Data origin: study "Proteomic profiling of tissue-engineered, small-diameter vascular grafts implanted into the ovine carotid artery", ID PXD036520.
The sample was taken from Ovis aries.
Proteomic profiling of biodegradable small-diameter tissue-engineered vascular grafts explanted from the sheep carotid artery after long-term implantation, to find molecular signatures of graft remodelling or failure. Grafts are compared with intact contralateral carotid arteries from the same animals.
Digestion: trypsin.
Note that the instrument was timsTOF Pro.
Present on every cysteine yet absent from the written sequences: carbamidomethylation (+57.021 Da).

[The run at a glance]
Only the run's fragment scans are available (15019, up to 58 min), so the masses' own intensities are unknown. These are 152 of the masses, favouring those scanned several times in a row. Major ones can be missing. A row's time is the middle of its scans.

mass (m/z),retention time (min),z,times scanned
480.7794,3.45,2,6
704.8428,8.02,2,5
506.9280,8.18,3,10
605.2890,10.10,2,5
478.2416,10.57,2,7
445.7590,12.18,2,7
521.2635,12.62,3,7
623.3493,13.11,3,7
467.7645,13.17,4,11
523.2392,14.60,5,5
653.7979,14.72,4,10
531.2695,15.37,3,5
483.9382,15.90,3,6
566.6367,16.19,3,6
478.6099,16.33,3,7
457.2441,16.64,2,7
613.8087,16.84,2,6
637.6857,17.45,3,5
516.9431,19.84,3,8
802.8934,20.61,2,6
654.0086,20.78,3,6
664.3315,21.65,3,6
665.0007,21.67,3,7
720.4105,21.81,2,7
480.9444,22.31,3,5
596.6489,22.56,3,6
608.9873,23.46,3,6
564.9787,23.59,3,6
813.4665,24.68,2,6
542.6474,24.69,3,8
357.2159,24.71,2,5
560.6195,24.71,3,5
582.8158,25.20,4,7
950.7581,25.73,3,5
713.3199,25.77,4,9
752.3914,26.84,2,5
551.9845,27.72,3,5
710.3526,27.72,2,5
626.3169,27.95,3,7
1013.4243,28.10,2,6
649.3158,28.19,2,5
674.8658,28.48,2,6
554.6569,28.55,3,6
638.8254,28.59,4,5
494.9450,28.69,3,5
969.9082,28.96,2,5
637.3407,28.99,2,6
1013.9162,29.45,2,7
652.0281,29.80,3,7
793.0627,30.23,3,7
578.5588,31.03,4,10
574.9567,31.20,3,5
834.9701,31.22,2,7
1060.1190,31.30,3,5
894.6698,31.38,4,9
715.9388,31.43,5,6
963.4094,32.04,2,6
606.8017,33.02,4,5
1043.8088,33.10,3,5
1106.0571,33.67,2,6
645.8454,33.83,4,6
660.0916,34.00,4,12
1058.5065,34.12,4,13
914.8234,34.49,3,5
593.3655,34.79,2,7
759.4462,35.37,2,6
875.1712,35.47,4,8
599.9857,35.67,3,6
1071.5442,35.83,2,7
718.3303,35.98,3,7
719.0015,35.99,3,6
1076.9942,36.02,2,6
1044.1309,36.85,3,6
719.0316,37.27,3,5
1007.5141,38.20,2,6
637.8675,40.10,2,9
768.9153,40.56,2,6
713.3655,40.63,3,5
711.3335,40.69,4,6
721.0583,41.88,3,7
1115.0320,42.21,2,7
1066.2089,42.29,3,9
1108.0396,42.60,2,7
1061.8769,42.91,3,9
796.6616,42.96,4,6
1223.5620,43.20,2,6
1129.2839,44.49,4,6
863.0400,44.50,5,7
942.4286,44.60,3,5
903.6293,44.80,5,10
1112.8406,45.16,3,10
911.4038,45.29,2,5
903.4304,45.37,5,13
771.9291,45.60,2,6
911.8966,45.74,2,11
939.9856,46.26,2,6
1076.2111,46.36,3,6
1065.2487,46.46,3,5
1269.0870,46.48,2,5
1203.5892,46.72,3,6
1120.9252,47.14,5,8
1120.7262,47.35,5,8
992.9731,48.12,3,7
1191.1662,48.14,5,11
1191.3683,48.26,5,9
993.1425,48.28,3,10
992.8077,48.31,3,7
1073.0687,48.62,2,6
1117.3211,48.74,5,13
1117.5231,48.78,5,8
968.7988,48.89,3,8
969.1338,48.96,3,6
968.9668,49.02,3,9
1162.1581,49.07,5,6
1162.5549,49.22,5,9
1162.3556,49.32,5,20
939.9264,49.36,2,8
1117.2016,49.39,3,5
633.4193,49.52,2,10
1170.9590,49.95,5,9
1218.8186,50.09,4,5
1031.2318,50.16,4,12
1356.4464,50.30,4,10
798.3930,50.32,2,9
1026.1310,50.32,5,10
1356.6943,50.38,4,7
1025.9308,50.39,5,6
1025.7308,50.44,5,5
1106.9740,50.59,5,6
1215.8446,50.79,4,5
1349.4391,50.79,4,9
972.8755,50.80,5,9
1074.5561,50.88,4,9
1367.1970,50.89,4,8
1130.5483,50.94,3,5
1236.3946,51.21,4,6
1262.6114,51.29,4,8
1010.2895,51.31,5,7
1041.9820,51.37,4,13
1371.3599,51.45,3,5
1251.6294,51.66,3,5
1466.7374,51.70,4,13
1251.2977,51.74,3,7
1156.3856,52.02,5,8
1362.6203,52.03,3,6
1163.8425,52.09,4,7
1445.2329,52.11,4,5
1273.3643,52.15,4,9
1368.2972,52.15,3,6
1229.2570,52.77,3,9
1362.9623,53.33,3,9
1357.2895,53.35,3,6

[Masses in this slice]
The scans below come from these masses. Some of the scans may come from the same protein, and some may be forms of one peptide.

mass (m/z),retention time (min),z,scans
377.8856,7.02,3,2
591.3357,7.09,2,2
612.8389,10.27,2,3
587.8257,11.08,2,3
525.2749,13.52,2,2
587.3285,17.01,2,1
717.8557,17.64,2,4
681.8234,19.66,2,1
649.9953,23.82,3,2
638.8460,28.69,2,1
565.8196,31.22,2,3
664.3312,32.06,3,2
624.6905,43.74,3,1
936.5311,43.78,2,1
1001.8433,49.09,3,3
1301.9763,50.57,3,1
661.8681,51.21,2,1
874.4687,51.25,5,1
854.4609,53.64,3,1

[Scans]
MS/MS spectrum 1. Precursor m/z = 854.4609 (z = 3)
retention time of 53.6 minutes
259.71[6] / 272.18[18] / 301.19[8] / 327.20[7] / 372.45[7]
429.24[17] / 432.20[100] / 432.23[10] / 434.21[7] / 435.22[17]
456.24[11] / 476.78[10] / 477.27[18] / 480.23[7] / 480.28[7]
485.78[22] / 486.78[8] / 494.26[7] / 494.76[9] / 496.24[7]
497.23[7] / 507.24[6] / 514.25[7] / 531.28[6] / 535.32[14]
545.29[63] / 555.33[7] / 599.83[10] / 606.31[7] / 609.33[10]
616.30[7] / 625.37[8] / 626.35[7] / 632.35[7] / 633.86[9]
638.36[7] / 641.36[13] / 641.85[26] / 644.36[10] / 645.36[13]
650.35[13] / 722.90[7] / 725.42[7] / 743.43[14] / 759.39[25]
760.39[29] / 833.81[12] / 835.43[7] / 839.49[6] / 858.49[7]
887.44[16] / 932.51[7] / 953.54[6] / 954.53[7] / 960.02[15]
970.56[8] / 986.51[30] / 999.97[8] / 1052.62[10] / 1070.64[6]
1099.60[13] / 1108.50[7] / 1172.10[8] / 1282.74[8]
Annotated peaks: 272.18 = y2, 432.20 = y3, 545.29 = y4, 759.39 = y6, 887.44 = y7, 986.51 = y8, 1099.60 = y9, 531.28 = b5, 644.36 = b6, 743.43 = b7, 970.56 = b9, 435.22 = y7-H2O++, 514.25 = b5-NH3, 626.35 = b6-H2O, 725.42 = b7-H2O, 953.54 = b9-NH3, 301.19 = a3, 327.20 = internal-LVN, 456.24 = internal-NLVE, 477.27 = internal-TYLV, 507.24 = internal-ETYL
Ranking:
#1 QTVTTLVNLVETYLVQDVLCPR, confident
Source protein: Uncharacterized protein (LOC114117619, A0AC11D390)

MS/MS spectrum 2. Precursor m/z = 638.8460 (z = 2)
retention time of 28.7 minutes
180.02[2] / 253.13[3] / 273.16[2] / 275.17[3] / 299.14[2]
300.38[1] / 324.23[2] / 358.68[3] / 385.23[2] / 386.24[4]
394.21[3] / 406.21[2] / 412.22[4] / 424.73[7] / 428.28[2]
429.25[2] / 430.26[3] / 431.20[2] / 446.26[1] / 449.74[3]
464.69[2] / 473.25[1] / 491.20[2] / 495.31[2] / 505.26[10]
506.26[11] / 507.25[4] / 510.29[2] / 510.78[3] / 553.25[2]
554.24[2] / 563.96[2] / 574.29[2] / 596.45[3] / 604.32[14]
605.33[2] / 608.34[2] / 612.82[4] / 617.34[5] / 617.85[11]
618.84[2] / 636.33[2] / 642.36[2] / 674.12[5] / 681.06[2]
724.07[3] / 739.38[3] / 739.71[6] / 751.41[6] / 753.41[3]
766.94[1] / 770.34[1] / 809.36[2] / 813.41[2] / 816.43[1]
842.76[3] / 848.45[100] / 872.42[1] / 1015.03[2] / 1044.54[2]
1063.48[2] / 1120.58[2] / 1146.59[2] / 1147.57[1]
Annotated peaks: 505.26 = y4, 604.32 = y5, 848.45 = y7, 424.73 = y7++, 429.25 = b4, 431.20 = y3-NH3, 1146.59 = y10-NH3, 412.22 = b4-NH3, 473.25 = internal-GK[Carbamyl]PF
Ranking:
#1 LSGK[Carbamyl]PFVGCLR, unlikely
#2 [Carbamyl]-LSGKPFVGCLR, unlikely
Same sequence; the site is what is uncertain.
Source protein: Uncharacterized protein (LOC114117619, A0AC11D390), if the peptide is right

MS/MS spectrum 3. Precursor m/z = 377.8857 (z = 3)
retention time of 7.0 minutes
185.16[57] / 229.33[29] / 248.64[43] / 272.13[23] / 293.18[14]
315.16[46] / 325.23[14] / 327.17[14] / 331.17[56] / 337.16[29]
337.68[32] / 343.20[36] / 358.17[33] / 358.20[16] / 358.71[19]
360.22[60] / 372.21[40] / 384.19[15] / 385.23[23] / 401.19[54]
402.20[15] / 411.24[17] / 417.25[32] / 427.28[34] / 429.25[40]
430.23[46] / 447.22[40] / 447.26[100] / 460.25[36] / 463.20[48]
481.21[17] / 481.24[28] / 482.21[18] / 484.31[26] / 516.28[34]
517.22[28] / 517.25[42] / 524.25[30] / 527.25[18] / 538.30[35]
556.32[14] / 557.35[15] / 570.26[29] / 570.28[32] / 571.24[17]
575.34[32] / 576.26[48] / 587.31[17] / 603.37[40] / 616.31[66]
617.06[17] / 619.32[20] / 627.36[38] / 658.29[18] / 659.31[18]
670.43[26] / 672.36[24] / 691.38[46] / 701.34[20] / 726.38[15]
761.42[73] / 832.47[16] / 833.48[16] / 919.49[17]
Annotated peaks: 360.22 = y3, 447.26 = y4, 575.34 = y5, 761.42 = y7, 832.47 = y8, 919.49 = y9, 460.25 = y9++, 343.20 = b7++, 429.25 = y4-H2O, 430.23 = y4-NH3, 557.35 = y5-H2O, 672.36 = y6-H2O, 372.21 = prec-NH3+++
Ranking:
#1 VLSAADKSNVK, confident
Source protein: Hemoglobin subunit alpha-1/2 (P68240) (or a close relative)

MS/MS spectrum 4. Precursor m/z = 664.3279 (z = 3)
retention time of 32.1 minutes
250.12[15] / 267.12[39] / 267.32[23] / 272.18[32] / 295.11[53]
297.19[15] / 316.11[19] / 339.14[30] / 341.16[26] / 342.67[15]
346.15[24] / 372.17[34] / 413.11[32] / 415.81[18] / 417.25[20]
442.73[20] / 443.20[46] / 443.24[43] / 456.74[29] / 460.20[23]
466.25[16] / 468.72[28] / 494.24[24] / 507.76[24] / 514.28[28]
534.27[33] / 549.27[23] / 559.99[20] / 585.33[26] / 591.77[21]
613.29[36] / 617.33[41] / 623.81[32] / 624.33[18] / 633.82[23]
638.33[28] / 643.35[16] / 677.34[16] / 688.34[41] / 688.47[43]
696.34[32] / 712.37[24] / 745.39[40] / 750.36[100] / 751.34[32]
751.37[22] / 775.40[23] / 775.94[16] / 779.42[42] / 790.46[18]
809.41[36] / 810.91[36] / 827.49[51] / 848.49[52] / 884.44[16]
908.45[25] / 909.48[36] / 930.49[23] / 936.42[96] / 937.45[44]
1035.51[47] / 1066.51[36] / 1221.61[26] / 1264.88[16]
Annotated peaks: 417.25 = y3, 617.33 = y5, 745.39 = y7, 908.45 = y8, 1221.61 = y12, 372.17 = b3, 884.44 = b9, 442.73 = b9++, 623.81 = b13++, 696.34 = b7-NH3, 937.45 = b10-H2O, 1066.51 = b12-NH3
Ranking:
#1 [Carbamyl]-AAWGKVGGNAGAYGAEALER, unlikely
Source protein: Hemoglobin subunit alpha-1/2 (P68240) (or a close relative), if the peptide is right

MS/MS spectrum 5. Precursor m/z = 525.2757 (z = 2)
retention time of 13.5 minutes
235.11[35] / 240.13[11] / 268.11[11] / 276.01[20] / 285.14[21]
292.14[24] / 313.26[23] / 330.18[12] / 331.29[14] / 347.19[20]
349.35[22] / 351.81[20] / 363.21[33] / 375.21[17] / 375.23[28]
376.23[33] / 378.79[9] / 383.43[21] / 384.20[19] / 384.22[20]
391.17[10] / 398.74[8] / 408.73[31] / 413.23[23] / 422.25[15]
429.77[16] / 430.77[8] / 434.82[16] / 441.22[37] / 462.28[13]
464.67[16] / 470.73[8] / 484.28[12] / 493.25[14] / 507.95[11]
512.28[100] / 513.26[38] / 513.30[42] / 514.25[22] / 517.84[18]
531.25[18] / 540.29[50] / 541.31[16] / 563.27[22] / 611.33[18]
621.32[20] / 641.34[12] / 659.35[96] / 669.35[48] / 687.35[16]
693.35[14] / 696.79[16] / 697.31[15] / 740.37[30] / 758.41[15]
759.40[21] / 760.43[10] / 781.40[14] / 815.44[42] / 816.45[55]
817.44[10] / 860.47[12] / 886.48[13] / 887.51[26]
Annotated peaks: 512.28 = y4, 659.35 = y5, 330.18 = y5++, 758.41 = y6, 815.44 = y7, 886.48 = y8, 235.11 = b2, 641.34 = y5-H2O, 384.20 = internal-VFH, 441.22 = internal-GVFH
Ranking:
#1 YAGVFHVEK, confident
Source protein: CD44 antigen (JEQ12_006459, A0A835ZRT9)

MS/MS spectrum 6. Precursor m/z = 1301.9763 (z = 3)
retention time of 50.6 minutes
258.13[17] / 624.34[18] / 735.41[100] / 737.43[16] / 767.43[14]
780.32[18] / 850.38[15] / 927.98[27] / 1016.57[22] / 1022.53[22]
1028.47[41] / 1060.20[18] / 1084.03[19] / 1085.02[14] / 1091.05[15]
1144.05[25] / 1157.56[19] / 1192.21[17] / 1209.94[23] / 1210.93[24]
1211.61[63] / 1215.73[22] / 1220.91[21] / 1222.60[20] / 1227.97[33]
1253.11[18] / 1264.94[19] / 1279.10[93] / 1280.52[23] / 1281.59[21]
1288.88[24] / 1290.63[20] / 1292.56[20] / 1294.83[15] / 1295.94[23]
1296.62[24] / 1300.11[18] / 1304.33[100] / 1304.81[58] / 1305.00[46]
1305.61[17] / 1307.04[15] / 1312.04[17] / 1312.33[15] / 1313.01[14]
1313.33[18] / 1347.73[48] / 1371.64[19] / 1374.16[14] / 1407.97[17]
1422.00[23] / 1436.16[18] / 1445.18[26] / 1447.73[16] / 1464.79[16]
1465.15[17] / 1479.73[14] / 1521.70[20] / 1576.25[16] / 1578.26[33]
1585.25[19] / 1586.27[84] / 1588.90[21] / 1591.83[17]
Annotated peaks: 735.41 = y7, 1016.57 = y10, 1347.73 = y13, 1084.03 = b19++, 1157.56 = b20++, 1279.10 = b22++, 1585.25 = b28++, 780.32 = b6-NH3, 850.38 = b7-H2O, 1305.61 = b11-H2O, 1436.16 = b25-NH3++, 1576.25 = b28-H2O++
Ranking:
#1 YLNQDYAALRDECLEAGALFQDPSFPALPSSLGFK, possible
Source protein: Calpain-2 catalytic subunit (JEQ12_003585, A0A6P3CWW1), if the peptide is right

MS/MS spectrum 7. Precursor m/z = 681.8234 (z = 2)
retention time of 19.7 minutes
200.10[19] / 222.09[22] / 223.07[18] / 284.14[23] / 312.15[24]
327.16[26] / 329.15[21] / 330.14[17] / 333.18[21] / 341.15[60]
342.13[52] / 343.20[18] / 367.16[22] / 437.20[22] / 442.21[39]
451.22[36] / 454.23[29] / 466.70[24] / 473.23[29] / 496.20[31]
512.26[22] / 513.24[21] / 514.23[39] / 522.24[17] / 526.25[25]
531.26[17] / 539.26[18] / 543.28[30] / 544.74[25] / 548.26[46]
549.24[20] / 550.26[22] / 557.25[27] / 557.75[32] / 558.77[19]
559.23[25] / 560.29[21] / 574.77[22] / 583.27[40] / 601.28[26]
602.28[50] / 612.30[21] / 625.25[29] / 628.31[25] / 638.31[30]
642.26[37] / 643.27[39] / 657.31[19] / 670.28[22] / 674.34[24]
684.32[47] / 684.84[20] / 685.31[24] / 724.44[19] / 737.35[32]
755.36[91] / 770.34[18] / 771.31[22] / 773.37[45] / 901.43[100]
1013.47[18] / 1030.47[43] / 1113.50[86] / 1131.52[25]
Annotated peaks: 333.18 = y3, 601.28 = b5, 773.37 = b7, 901.43 = b8, 1030.47 = b9, 1131.52 = b10, 454.23 = b4-H2O, 583.27 = b5-H2O, 684.32 = b6-H2O, 685.31 = b6-NH3, 755.36 = b7-H2O, 343.20 = internal-TLQ
Ranking:
#1 ETLQETAQETVN, probable
Source protein: Uncharacterized protein (LOC114117619, A0AC11D390)

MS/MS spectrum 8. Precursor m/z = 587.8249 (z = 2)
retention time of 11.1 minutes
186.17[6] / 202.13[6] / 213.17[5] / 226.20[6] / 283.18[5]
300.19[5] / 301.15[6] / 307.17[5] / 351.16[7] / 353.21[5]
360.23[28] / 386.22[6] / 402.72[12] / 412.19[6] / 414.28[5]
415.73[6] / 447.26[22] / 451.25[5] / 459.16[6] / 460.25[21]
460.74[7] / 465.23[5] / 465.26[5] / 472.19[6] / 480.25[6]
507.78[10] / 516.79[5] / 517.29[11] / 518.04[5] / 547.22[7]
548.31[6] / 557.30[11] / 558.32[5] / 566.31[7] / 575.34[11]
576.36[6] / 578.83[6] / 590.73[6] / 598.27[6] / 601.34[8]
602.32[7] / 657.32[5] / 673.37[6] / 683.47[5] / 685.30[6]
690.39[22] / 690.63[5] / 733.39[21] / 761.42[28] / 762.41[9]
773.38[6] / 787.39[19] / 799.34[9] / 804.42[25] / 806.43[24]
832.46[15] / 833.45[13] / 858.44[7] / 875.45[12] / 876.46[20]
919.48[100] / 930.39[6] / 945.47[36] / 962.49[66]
Compared with scan 3, the neutral mass is about 43.00 Da heavier. The peaks in common include that scan's y3, y4, y5, y7, y8, y9 and y9++.
Annotated peaks: 360.23 = y3, 447.26 = y4, 575.34 = y5, 690.39 = y6, 761.42 = y7, 832.46 = y8, 919.48 = y9, 460.25 = y9++, 516.79 = y10++, 465.23 = b9++, 558.32 = y5-NH3, 507.78 = y10-H2O++
Ranking:
#1 [Carbamyl]-VLSAADKSNVK, likely
#2 VLSAADK[Carbamyl]SNVK, unlikely
Same sequence; the site is what is uncertain.
Source protein: Hemoglobin subunit alpha-1/2 (P68240) (or a close relative)

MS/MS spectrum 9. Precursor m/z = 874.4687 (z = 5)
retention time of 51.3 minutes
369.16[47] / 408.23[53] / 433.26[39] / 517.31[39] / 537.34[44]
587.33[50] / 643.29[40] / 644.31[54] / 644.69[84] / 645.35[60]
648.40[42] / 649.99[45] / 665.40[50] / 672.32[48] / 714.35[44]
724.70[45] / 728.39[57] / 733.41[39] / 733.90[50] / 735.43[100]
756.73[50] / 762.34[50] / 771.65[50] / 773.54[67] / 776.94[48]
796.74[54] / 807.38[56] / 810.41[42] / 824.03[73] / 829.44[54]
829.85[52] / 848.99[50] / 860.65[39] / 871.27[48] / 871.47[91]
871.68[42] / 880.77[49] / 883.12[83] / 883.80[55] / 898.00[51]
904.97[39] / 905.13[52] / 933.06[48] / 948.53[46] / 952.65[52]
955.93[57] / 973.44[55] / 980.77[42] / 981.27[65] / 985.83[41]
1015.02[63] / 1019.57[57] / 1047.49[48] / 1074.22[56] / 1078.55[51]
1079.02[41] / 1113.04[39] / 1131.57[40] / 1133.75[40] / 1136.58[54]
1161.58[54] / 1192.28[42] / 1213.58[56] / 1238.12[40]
Annotated peaks: 648.40 = y6, 735.43 = y7, 948.53 = y9, 1019.57 = y10, 733.41 = y21+++, 665.40 = b6, 756.73 = b20+++, 433.26 = b4-H2O, 537.34 = b10-H2O++, 1161.58 = b21-NH3++
Ranking:
#1 LLSHTLLVTLACHHPNDFTPAVHASLDKFLANVSTVLTSK, possible
Source protein: a variant or close relative of Hemoglobin subunit alpha-1/2 (P68240), if the peptide is right

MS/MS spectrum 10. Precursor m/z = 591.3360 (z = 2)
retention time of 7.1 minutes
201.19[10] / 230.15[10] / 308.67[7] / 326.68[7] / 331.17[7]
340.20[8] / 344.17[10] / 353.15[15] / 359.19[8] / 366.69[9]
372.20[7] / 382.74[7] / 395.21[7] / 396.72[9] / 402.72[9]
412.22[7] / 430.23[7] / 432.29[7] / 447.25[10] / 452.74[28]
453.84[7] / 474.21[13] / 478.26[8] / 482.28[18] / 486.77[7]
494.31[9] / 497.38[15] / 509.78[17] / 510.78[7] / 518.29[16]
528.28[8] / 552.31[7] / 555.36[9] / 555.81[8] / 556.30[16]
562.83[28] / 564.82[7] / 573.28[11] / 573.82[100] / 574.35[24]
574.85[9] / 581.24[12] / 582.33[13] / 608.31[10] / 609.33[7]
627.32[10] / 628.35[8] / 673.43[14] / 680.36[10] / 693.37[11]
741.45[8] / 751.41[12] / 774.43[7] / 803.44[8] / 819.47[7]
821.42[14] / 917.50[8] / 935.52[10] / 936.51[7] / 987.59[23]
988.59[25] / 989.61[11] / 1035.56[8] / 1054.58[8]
Annotated peaks: 432.29 = y4, 574.35 = y6, 673.43 = y7, 987.59 = y10, 562.83 = y11++, 608.31 = b6, 821.42 = b9, 1035.56 = b11, 518.29 = b11++, 230.15 = y2-H2O, 331.17 = b7-H2O++, 366.69 = b8-H2O++, 917.50 = b10-NH3, 509.78 = b11-NH3++, 582.33 = prec-H2O++, 988.59 = y10 isotope
Ranking:
#1 GHGEKVAAALTK, confident
Source protein: Hemoglobin subunit alpha-1/2 (P68240) (or a close relative)

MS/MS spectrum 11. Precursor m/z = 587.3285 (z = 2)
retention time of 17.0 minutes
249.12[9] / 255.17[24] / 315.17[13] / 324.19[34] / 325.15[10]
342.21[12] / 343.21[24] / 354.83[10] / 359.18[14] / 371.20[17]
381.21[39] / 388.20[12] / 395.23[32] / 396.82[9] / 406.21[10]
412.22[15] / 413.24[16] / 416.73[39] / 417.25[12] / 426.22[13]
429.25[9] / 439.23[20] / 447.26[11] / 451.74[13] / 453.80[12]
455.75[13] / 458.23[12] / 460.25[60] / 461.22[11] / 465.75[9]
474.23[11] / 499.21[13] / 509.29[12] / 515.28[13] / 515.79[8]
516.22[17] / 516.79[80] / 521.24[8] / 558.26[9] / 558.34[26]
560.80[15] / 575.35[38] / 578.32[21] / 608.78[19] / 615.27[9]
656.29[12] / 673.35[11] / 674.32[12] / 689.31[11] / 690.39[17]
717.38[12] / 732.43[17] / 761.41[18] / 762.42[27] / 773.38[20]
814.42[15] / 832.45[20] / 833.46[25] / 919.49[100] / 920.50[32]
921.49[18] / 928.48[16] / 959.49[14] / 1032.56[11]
Relative to scan 3, the neutral mass is about 42.01 Da heavier. Shared peaks include scan 3's y4, y5, y7, y8, y9 and y9++.
Annotated peaks: 447.26 = y4, 575.35 = y5, 690.39 = y6, 761.41 = y7, 381.21 = y7++, 832.45 = y8, 416.73 = y8++, 919.49 = y9, 460.25 = y9++, 1032.56 = y10, 516.79 = y10++, 255.17 = b2, 342.21 = b3, 413.24 = b4, 814.42 = b8, 928.48 = b9, 429.25 = y4-H2O, 673.35 = y6-NH3, 324.19 = b3-H2O, 395.23 = b4-H2O, 578.32 = prec-H2O++, 315.17 = internal-ADK
Ranking:
#1 [Acetyl]-VLSAADKSNVK, confident
Source protein: Hemoglobin subunit alpha-1/2 (P68240) (or a close relative)

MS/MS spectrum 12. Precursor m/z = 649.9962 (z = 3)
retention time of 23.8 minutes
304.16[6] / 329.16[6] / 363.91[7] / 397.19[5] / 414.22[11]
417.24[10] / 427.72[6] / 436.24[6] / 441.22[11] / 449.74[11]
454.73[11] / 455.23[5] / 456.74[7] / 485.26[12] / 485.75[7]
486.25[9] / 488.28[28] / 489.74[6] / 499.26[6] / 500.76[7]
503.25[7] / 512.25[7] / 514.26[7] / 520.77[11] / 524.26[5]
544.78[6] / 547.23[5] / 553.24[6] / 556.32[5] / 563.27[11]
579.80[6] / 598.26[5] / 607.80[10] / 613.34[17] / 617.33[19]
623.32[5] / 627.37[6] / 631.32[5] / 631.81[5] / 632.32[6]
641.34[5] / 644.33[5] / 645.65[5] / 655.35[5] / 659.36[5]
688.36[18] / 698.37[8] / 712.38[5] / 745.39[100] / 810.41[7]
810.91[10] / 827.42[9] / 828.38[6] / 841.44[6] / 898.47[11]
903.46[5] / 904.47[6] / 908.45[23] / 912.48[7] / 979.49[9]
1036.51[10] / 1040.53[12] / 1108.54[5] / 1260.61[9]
Annotated peaks: 304.16 = y2, 417.24 = y3, 488.28 = y4, 617.33 = y5, 688.36 = y6, 745.39 = y7, 908.45 = y8, 454.73 = y8++, 979.49 = y9, 1036.51 = y10, 810.41 = y17++, 903.46 = y18++, 329.16 = b3, 613.34 = b6, 841.44 = b9, 912.48 = b10, 456.74 = b10++, 1040.53 = b12, 520.77 = b12++, 1260.61 = b14, 512.25 = b12-NH3++, 644.33 = prec-NH3+++, 810.91 = y17++ isotope
Ranking:
#1 AAWGKVGGNAGAYGAEALER, confident
Source protein: Hemoglobin subunit alpha-1/2 (P68240) (or a close relative)

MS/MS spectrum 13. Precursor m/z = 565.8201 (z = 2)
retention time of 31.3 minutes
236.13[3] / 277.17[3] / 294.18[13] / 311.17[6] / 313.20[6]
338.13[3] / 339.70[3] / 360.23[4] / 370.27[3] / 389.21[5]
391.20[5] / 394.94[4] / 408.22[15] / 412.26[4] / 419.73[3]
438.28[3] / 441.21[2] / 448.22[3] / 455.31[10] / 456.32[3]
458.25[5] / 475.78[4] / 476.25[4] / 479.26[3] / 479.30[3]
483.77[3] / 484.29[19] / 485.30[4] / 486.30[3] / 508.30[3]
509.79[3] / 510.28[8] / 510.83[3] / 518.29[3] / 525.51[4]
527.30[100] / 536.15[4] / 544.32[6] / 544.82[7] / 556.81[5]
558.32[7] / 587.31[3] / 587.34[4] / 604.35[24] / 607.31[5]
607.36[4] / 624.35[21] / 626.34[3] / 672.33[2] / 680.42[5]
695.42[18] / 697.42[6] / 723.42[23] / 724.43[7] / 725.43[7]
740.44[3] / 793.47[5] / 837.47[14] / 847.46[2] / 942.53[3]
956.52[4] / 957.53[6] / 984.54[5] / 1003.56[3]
Annotated peaks: 294.18 = y2, 408.22 = y3, 604.35 = y5, 313.20 = b2, 412.26 = b3, 527.30 = b4, 624.35 = b5, 723.42 = b6, 837.47 = b7, 984.54 = b8, 391.20 = y3-NH3, 587.31 = y5-NH3, 479.26 = y8-NH3++, 695.42 = a6, 556.81 = prec-H2O++, 311.17 = internal-PVN
Ranking:
#1 [Carbamyl]-LRVDPVNFK, likely
Source protein: Hemoglobin subunit alpha-1/2 (P68240) (or a close relative), if the peptide is right

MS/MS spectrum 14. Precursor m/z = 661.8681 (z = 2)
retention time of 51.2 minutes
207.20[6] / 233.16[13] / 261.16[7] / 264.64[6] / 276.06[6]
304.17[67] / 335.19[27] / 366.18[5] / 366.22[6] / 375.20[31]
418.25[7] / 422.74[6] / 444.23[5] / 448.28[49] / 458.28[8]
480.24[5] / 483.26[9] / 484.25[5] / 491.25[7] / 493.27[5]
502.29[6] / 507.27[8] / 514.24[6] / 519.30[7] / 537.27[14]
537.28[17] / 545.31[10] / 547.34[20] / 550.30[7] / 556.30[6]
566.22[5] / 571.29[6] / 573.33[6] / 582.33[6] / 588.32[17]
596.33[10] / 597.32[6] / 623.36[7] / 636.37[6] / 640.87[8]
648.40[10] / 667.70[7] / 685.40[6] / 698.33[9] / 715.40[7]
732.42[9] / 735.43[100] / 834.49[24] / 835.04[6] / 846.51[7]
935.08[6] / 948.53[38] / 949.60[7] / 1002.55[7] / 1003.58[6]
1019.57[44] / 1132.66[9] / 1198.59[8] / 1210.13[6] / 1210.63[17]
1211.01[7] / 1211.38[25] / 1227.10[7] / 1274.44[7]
Annotated peaks: 335.19 = y3, 448.28 = y4, 547.34 = y5, 648.40 = y6, 735.43 = y7, 834.49 = y8, 948.53 = y9, 1019.57 = y10, 1132.66 = y11, 304.17 = b2, 375.20 = b3, 588.32 = b5, 1002.55 = y10-NH3, 571.29 = b5-NH3
Ranking:
#1 [Carbamyl]-FLANVSTVLTSK, probable
Source protein: Hemoglobin subunit alpha-1/2 (P68240) (or a close relative)

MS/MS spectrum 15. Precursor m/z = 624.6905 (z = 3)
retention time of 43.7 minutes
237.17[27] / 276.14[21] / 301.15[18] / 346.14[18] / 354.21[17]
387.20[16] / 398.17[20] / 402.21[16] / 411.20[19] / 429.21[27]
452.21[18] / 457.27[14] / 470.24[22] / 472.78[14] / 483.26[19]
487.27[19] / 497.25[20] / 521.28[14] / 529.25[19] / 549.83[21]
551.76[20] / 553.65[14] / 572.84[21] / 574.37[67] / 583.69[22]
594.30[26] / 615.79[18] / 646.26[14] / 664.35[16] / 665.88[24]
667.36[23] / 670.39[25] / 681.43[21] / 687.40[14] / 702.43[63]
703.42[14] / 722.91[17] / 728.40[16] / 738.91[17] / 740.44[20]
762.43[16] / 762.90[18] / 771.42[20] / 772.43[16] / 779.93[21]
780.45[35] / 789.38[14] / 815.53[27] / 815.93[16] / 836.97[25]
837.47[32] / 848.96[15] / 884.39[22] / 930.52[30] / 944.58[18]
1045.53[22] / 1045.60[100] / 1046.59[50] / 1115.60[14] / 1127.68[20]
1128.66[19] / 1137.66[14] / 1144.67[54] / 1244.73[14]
Annotated peaks: 574.37 = y5, 702.43 = y6, 472.78 = y8++, 1045.60 = y9, 1144.67 = y10, 572.84 = y10++, 665.88 = y12++, 722.91 = y13++, 779.93 = y14++, 728.40 = b7, 771.42 = y14-NH3++, 301.15 = internal-NSV
Ranking:
#1 SLLNNSVVTELQSALRK, confident
Source protein: Uncharacterized protein (LOC114117619, A0AC11D390)

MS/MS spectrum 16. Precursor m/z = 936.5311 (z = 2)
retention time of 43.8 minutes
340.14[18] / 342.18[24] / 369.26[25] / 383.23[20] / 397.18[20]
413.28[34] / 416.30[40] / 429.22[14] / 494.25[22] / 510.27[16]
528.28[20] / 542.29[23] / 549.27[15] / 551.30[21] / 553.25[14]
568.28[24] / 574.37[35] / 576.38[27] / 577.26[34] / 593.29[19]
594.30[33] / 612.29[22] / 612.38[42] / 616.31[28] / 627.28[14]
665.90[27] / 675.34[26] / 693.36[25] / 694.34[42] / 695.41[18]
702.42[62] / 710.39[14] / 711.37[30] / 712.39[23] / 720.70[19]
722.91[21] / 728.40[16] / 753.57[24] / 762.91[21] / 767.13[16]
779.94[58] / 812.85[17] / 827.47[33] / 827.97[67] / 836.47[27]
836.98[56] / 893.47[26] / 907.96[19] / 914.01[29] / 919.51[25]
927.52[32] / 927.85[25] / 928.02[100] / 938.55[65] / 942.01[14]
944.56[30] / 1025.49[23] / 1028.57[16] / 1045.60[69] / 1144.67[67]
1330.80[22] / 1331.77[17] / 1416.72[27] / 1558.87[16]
The same neutral mass as scan 15, in a different charge state and at about the same time. Recurring here: that scan's b7, y5, y6, y9, y10, y12++, y13++ and y14++.
Annotated peaks: 416.30 = y3, 574.37 = y5, 702.42 = y6, 944.56 = y8, 1045.60 = y9, 1144.67 = y10, 665.90 = y12++, 722.91 = y13++, 1558.87 = y14, 779.94 = y14++, 836.47 = y15++, 542.29 = b5, 728.40 = b7, 827.47 = b8, 1028.57 = y9-NH3, 827.97 = y15-NH3++, 612.29 = b6-NH3, 710.39 = b7-H2O, 711.37 = b7-NH3, 927.52 = prec-H2O++, 928.02 = prec-NH3++, 342.18 = internal-LNN
Ranking:
#1 SLLNNSVVTELQSALRK, confident
Source protein: Uncharacterized protein (LOC114117619, A0AC11D390)

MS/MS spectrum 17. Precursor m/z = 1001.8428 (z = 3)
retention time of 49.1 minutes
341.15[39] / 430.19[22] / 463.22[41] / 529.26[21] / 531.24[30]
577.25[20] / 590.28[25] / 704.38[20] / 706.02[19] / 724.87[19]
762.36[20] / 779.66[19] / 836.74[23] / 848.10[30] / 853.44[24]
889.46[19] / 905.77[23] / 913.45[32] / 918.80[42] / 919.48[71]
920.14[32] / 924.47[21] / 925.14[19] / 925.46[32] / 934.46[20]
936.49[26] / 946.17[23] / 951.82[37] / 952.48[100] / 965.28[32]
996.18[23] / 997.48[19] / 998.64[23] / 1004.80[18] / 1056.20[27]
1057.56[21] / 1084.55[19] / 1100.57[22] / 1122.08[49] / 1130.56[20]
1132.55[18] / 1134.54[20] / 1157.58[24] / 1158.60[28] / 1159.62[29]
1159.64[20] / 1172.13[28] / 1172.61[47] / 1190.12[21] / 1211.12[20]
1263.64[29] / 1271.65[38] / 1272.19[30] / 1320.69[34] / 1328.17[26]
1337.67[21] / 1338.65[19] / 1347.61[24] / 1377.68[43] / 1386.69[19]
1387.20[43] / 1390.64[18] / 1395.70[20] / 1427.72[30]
Annotated peaks: 590.28 = y5, 762.36 = y7, 1132.55 = y10, 1338.65 = y24++, 1158.60 = b11, 936.49 = b17++, 1271.65 = b23++, 1386.69 = b25++, 1377.68 = b25-H2O++, 1427.72 = b26-NH3++, 996.18 = prec-NH3+++, 1387.20 = b25++ isotope
Ranking:
#1 TIISSSNENLVQNLKETLQETAQETVN, probable
Source protein: Uncharacterized protein (LOC114117619, A0AC11D390)

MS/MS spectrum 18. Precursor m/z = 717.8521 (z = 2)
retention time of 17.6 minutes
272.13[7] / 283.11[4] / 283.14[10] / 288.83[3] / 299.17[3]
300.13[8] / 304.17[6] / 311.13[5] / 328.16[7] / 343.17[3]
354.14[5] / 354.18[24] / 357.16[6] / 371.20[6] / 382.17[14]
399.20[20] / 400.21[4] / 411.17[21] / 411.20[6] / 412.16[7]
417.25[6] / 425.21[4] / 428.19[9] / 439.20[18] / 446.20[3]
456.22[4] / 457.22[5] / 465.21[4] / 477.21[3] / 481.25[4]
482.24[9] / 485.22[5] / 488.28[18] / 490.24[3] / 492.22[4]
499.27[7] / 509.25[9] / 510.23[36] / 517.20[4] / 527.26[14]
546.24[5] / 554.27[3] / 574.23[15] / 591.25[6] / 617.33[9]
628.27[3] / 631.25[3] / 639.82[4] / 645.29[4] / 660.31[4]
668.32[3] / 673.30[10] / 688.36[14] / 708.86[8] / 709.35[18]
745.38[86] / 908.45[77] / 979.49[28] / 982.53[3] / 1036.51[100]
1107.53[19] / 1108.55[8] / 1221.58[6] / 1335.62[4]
Against scan 12, the neutral mass is about 513.28 Da lighter. Shared peaks include scan 12's y3, y4, y5, y6, y7, y8, y9 and y10. Shifted by that mass: that scan's b9 to 328.16 (b4 here), b10 to 399.20 (b5 here), b12 to 527.26 (b7 here).
Annotated peaks: 304.17 = y2, 417.25 = y3, 488.28 = y4, 617.33 = y5, 688.36 = y6, 745.38 = y7, 908.45 = y8, 979.49 = y9, 490.24 = y9++, 1036.51 = y10, 1107.53 = y11, 554.27 = y11++, 1221.58 = y12, 639.82 = y13++, 1335.62 = y14, 668.32 = y14++, 328.16 = b4, 399.20 = b5, 456.22 = b6, 527.26 = b7, 311.13 = b4-NH3, 382.17 = b5-NH3, 439.20 = b6-NH3, 509.25 = b7-H2O, 510.23 = b7-NH3, 673.30 = b8-NH3, 371.20 = a5, 499.27 = a7, 708.86 = prec-H2O++, 709.35 = prec-NH3++, 300.13 = internal-GGNA
Ranking:
#1 VGGNAGAYGAEALER, confident
Source protein: Hemoglobin subunit alpha-1/2 (P68240) (or a close relative)

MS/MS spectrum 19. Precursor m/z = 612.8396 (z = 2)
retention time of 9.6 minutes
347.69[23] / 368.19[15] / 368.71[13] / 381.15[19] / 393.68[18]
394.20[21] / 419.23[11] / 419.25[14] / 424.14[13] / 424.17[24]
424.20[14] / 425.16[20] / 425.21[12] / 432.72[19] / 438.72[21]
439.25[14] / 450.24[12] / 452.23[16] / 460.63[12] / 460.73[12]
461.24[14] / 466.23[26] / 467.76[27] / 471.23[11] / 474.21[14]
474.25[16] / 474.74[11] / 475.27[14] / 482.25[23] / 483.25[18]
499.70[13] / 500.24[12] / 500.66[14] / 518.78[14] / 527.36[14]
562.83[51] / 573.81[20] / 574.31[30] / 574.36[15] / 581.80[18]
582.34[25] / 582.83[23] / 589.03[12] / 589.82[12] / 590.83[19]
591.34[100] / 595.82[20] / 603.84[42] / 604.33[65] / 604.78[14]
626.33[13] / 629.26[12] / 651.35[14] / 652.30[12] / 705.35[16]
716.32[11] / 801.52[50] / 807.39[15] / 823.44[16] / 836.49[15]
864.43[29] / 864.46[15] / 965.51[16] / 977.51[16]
Annotated peaks: no assignments
Ranking: unassigned

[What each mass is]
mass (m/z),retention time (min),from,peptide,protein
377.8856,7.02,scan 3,VLSAADKSNVK,Hemoglobin subunit alpha-1/2 (P68240) (or a close relative)
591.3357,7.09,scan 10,GHGEKVAAALTK,Hemoglobin subunit alpha-1/2 (P68240) (or a close relative)
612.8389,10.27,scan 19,unknown,-
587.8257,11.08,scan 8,[Carbamyl]-VLSAADKSNVK (site uncertain),Hemoglobin subunit alpha-1/2 (P68240) (or a close relative)
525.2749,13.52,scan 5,YAGVFHVEK,CD44 antigen (A0A835ZRT9)
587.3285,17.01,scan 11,[Acetyl]-VLSAADKSNVK,Hemoglobin subunit alpha-1/2 (P68240) (or a close relative)
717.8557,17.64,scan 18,VGGNAGAYGAEALER,Hemoglobin subunit alpha-1/2 (P68240) (or a close relative)
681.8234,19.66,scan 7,ETLQETAQETVN,Uncharacterized protein (A0AC11D390)
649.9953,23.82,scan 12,AAWGKVGGNAGAYGAEALER,Hemoglobin subunit alpha-1/2 (P68240) (or a close relative)
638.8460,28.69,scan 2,LSGK[Carbamyl]PFVGCLR (only a guess),"Uncharacterized protein (A0AC11D390), if the peptide is right"
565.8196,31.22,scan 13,[Carbamyl]-LRVDPVNFK (uncertain),"Hemoglobin subunit alpha-1/2 (P68240) (or a close relative), if the peptide is right"
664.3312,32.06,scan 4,[Carbamyl]-AAWGKVGGNAGAYGAEALER (only a guess),"Hemoglobin subunit alpha-1/2 (P68240) (or a close relative), if the peptide is right"
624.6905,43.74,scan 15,SLLNNSVVTELQSALRK,Uncharacterized protein (A0AC11D390)
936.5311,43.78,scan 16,SLLNNSVVTELQSALRK,Uncharacterized protein (A0AC11D390)
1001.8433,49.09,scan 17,TIISSSNENLVQNLKETLQETAQETVN,Uncharacterized protein (A0AC11D390)
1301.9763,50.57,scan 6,YLNQDYAALRDECLEAGALFQDPSFPALPSSLGFK (uncertain),"Calpain-2 catalytic subunit (A0A6P3CWW1), if the peptide is right"
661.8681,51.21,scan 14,[Carbamyl]-FLANVSTVLTSK,Hemoglobin subunit alpha-1/2 (P68240) (or a close relative)
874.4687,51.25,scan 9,LLSHTLLVTLACHHPNDFTPAVHASLDKFLANVSTVLTSK (uncertain),"a variant or close relative of Hemoglobin subunit alpha-1/2 (P68240), if the peptide is right"
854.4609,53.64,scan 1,QTVTTLVNLVETYLVQDVLCPR,Uncharacterized protein (A0AC11D390)

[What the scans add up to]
- Scans 1, 7, 15, 16 and 17: 4 peptides of Uncharacterized protein (LOC114117619, A0AC11D390). These scans cover residues 89-105, 278-299 and 302-328 of its 328 residues. Scan 2 may belong here too.
- Scans 3, 8, 10, 11, 12, 14 and 18: 5 peptides of Hemoglobin subunit alpha-1/2 (P68240). These scans cover residues 2-32, 58-69 and 129-140 of its 142 residues. Scans 4, 9 and 13 may belong here too.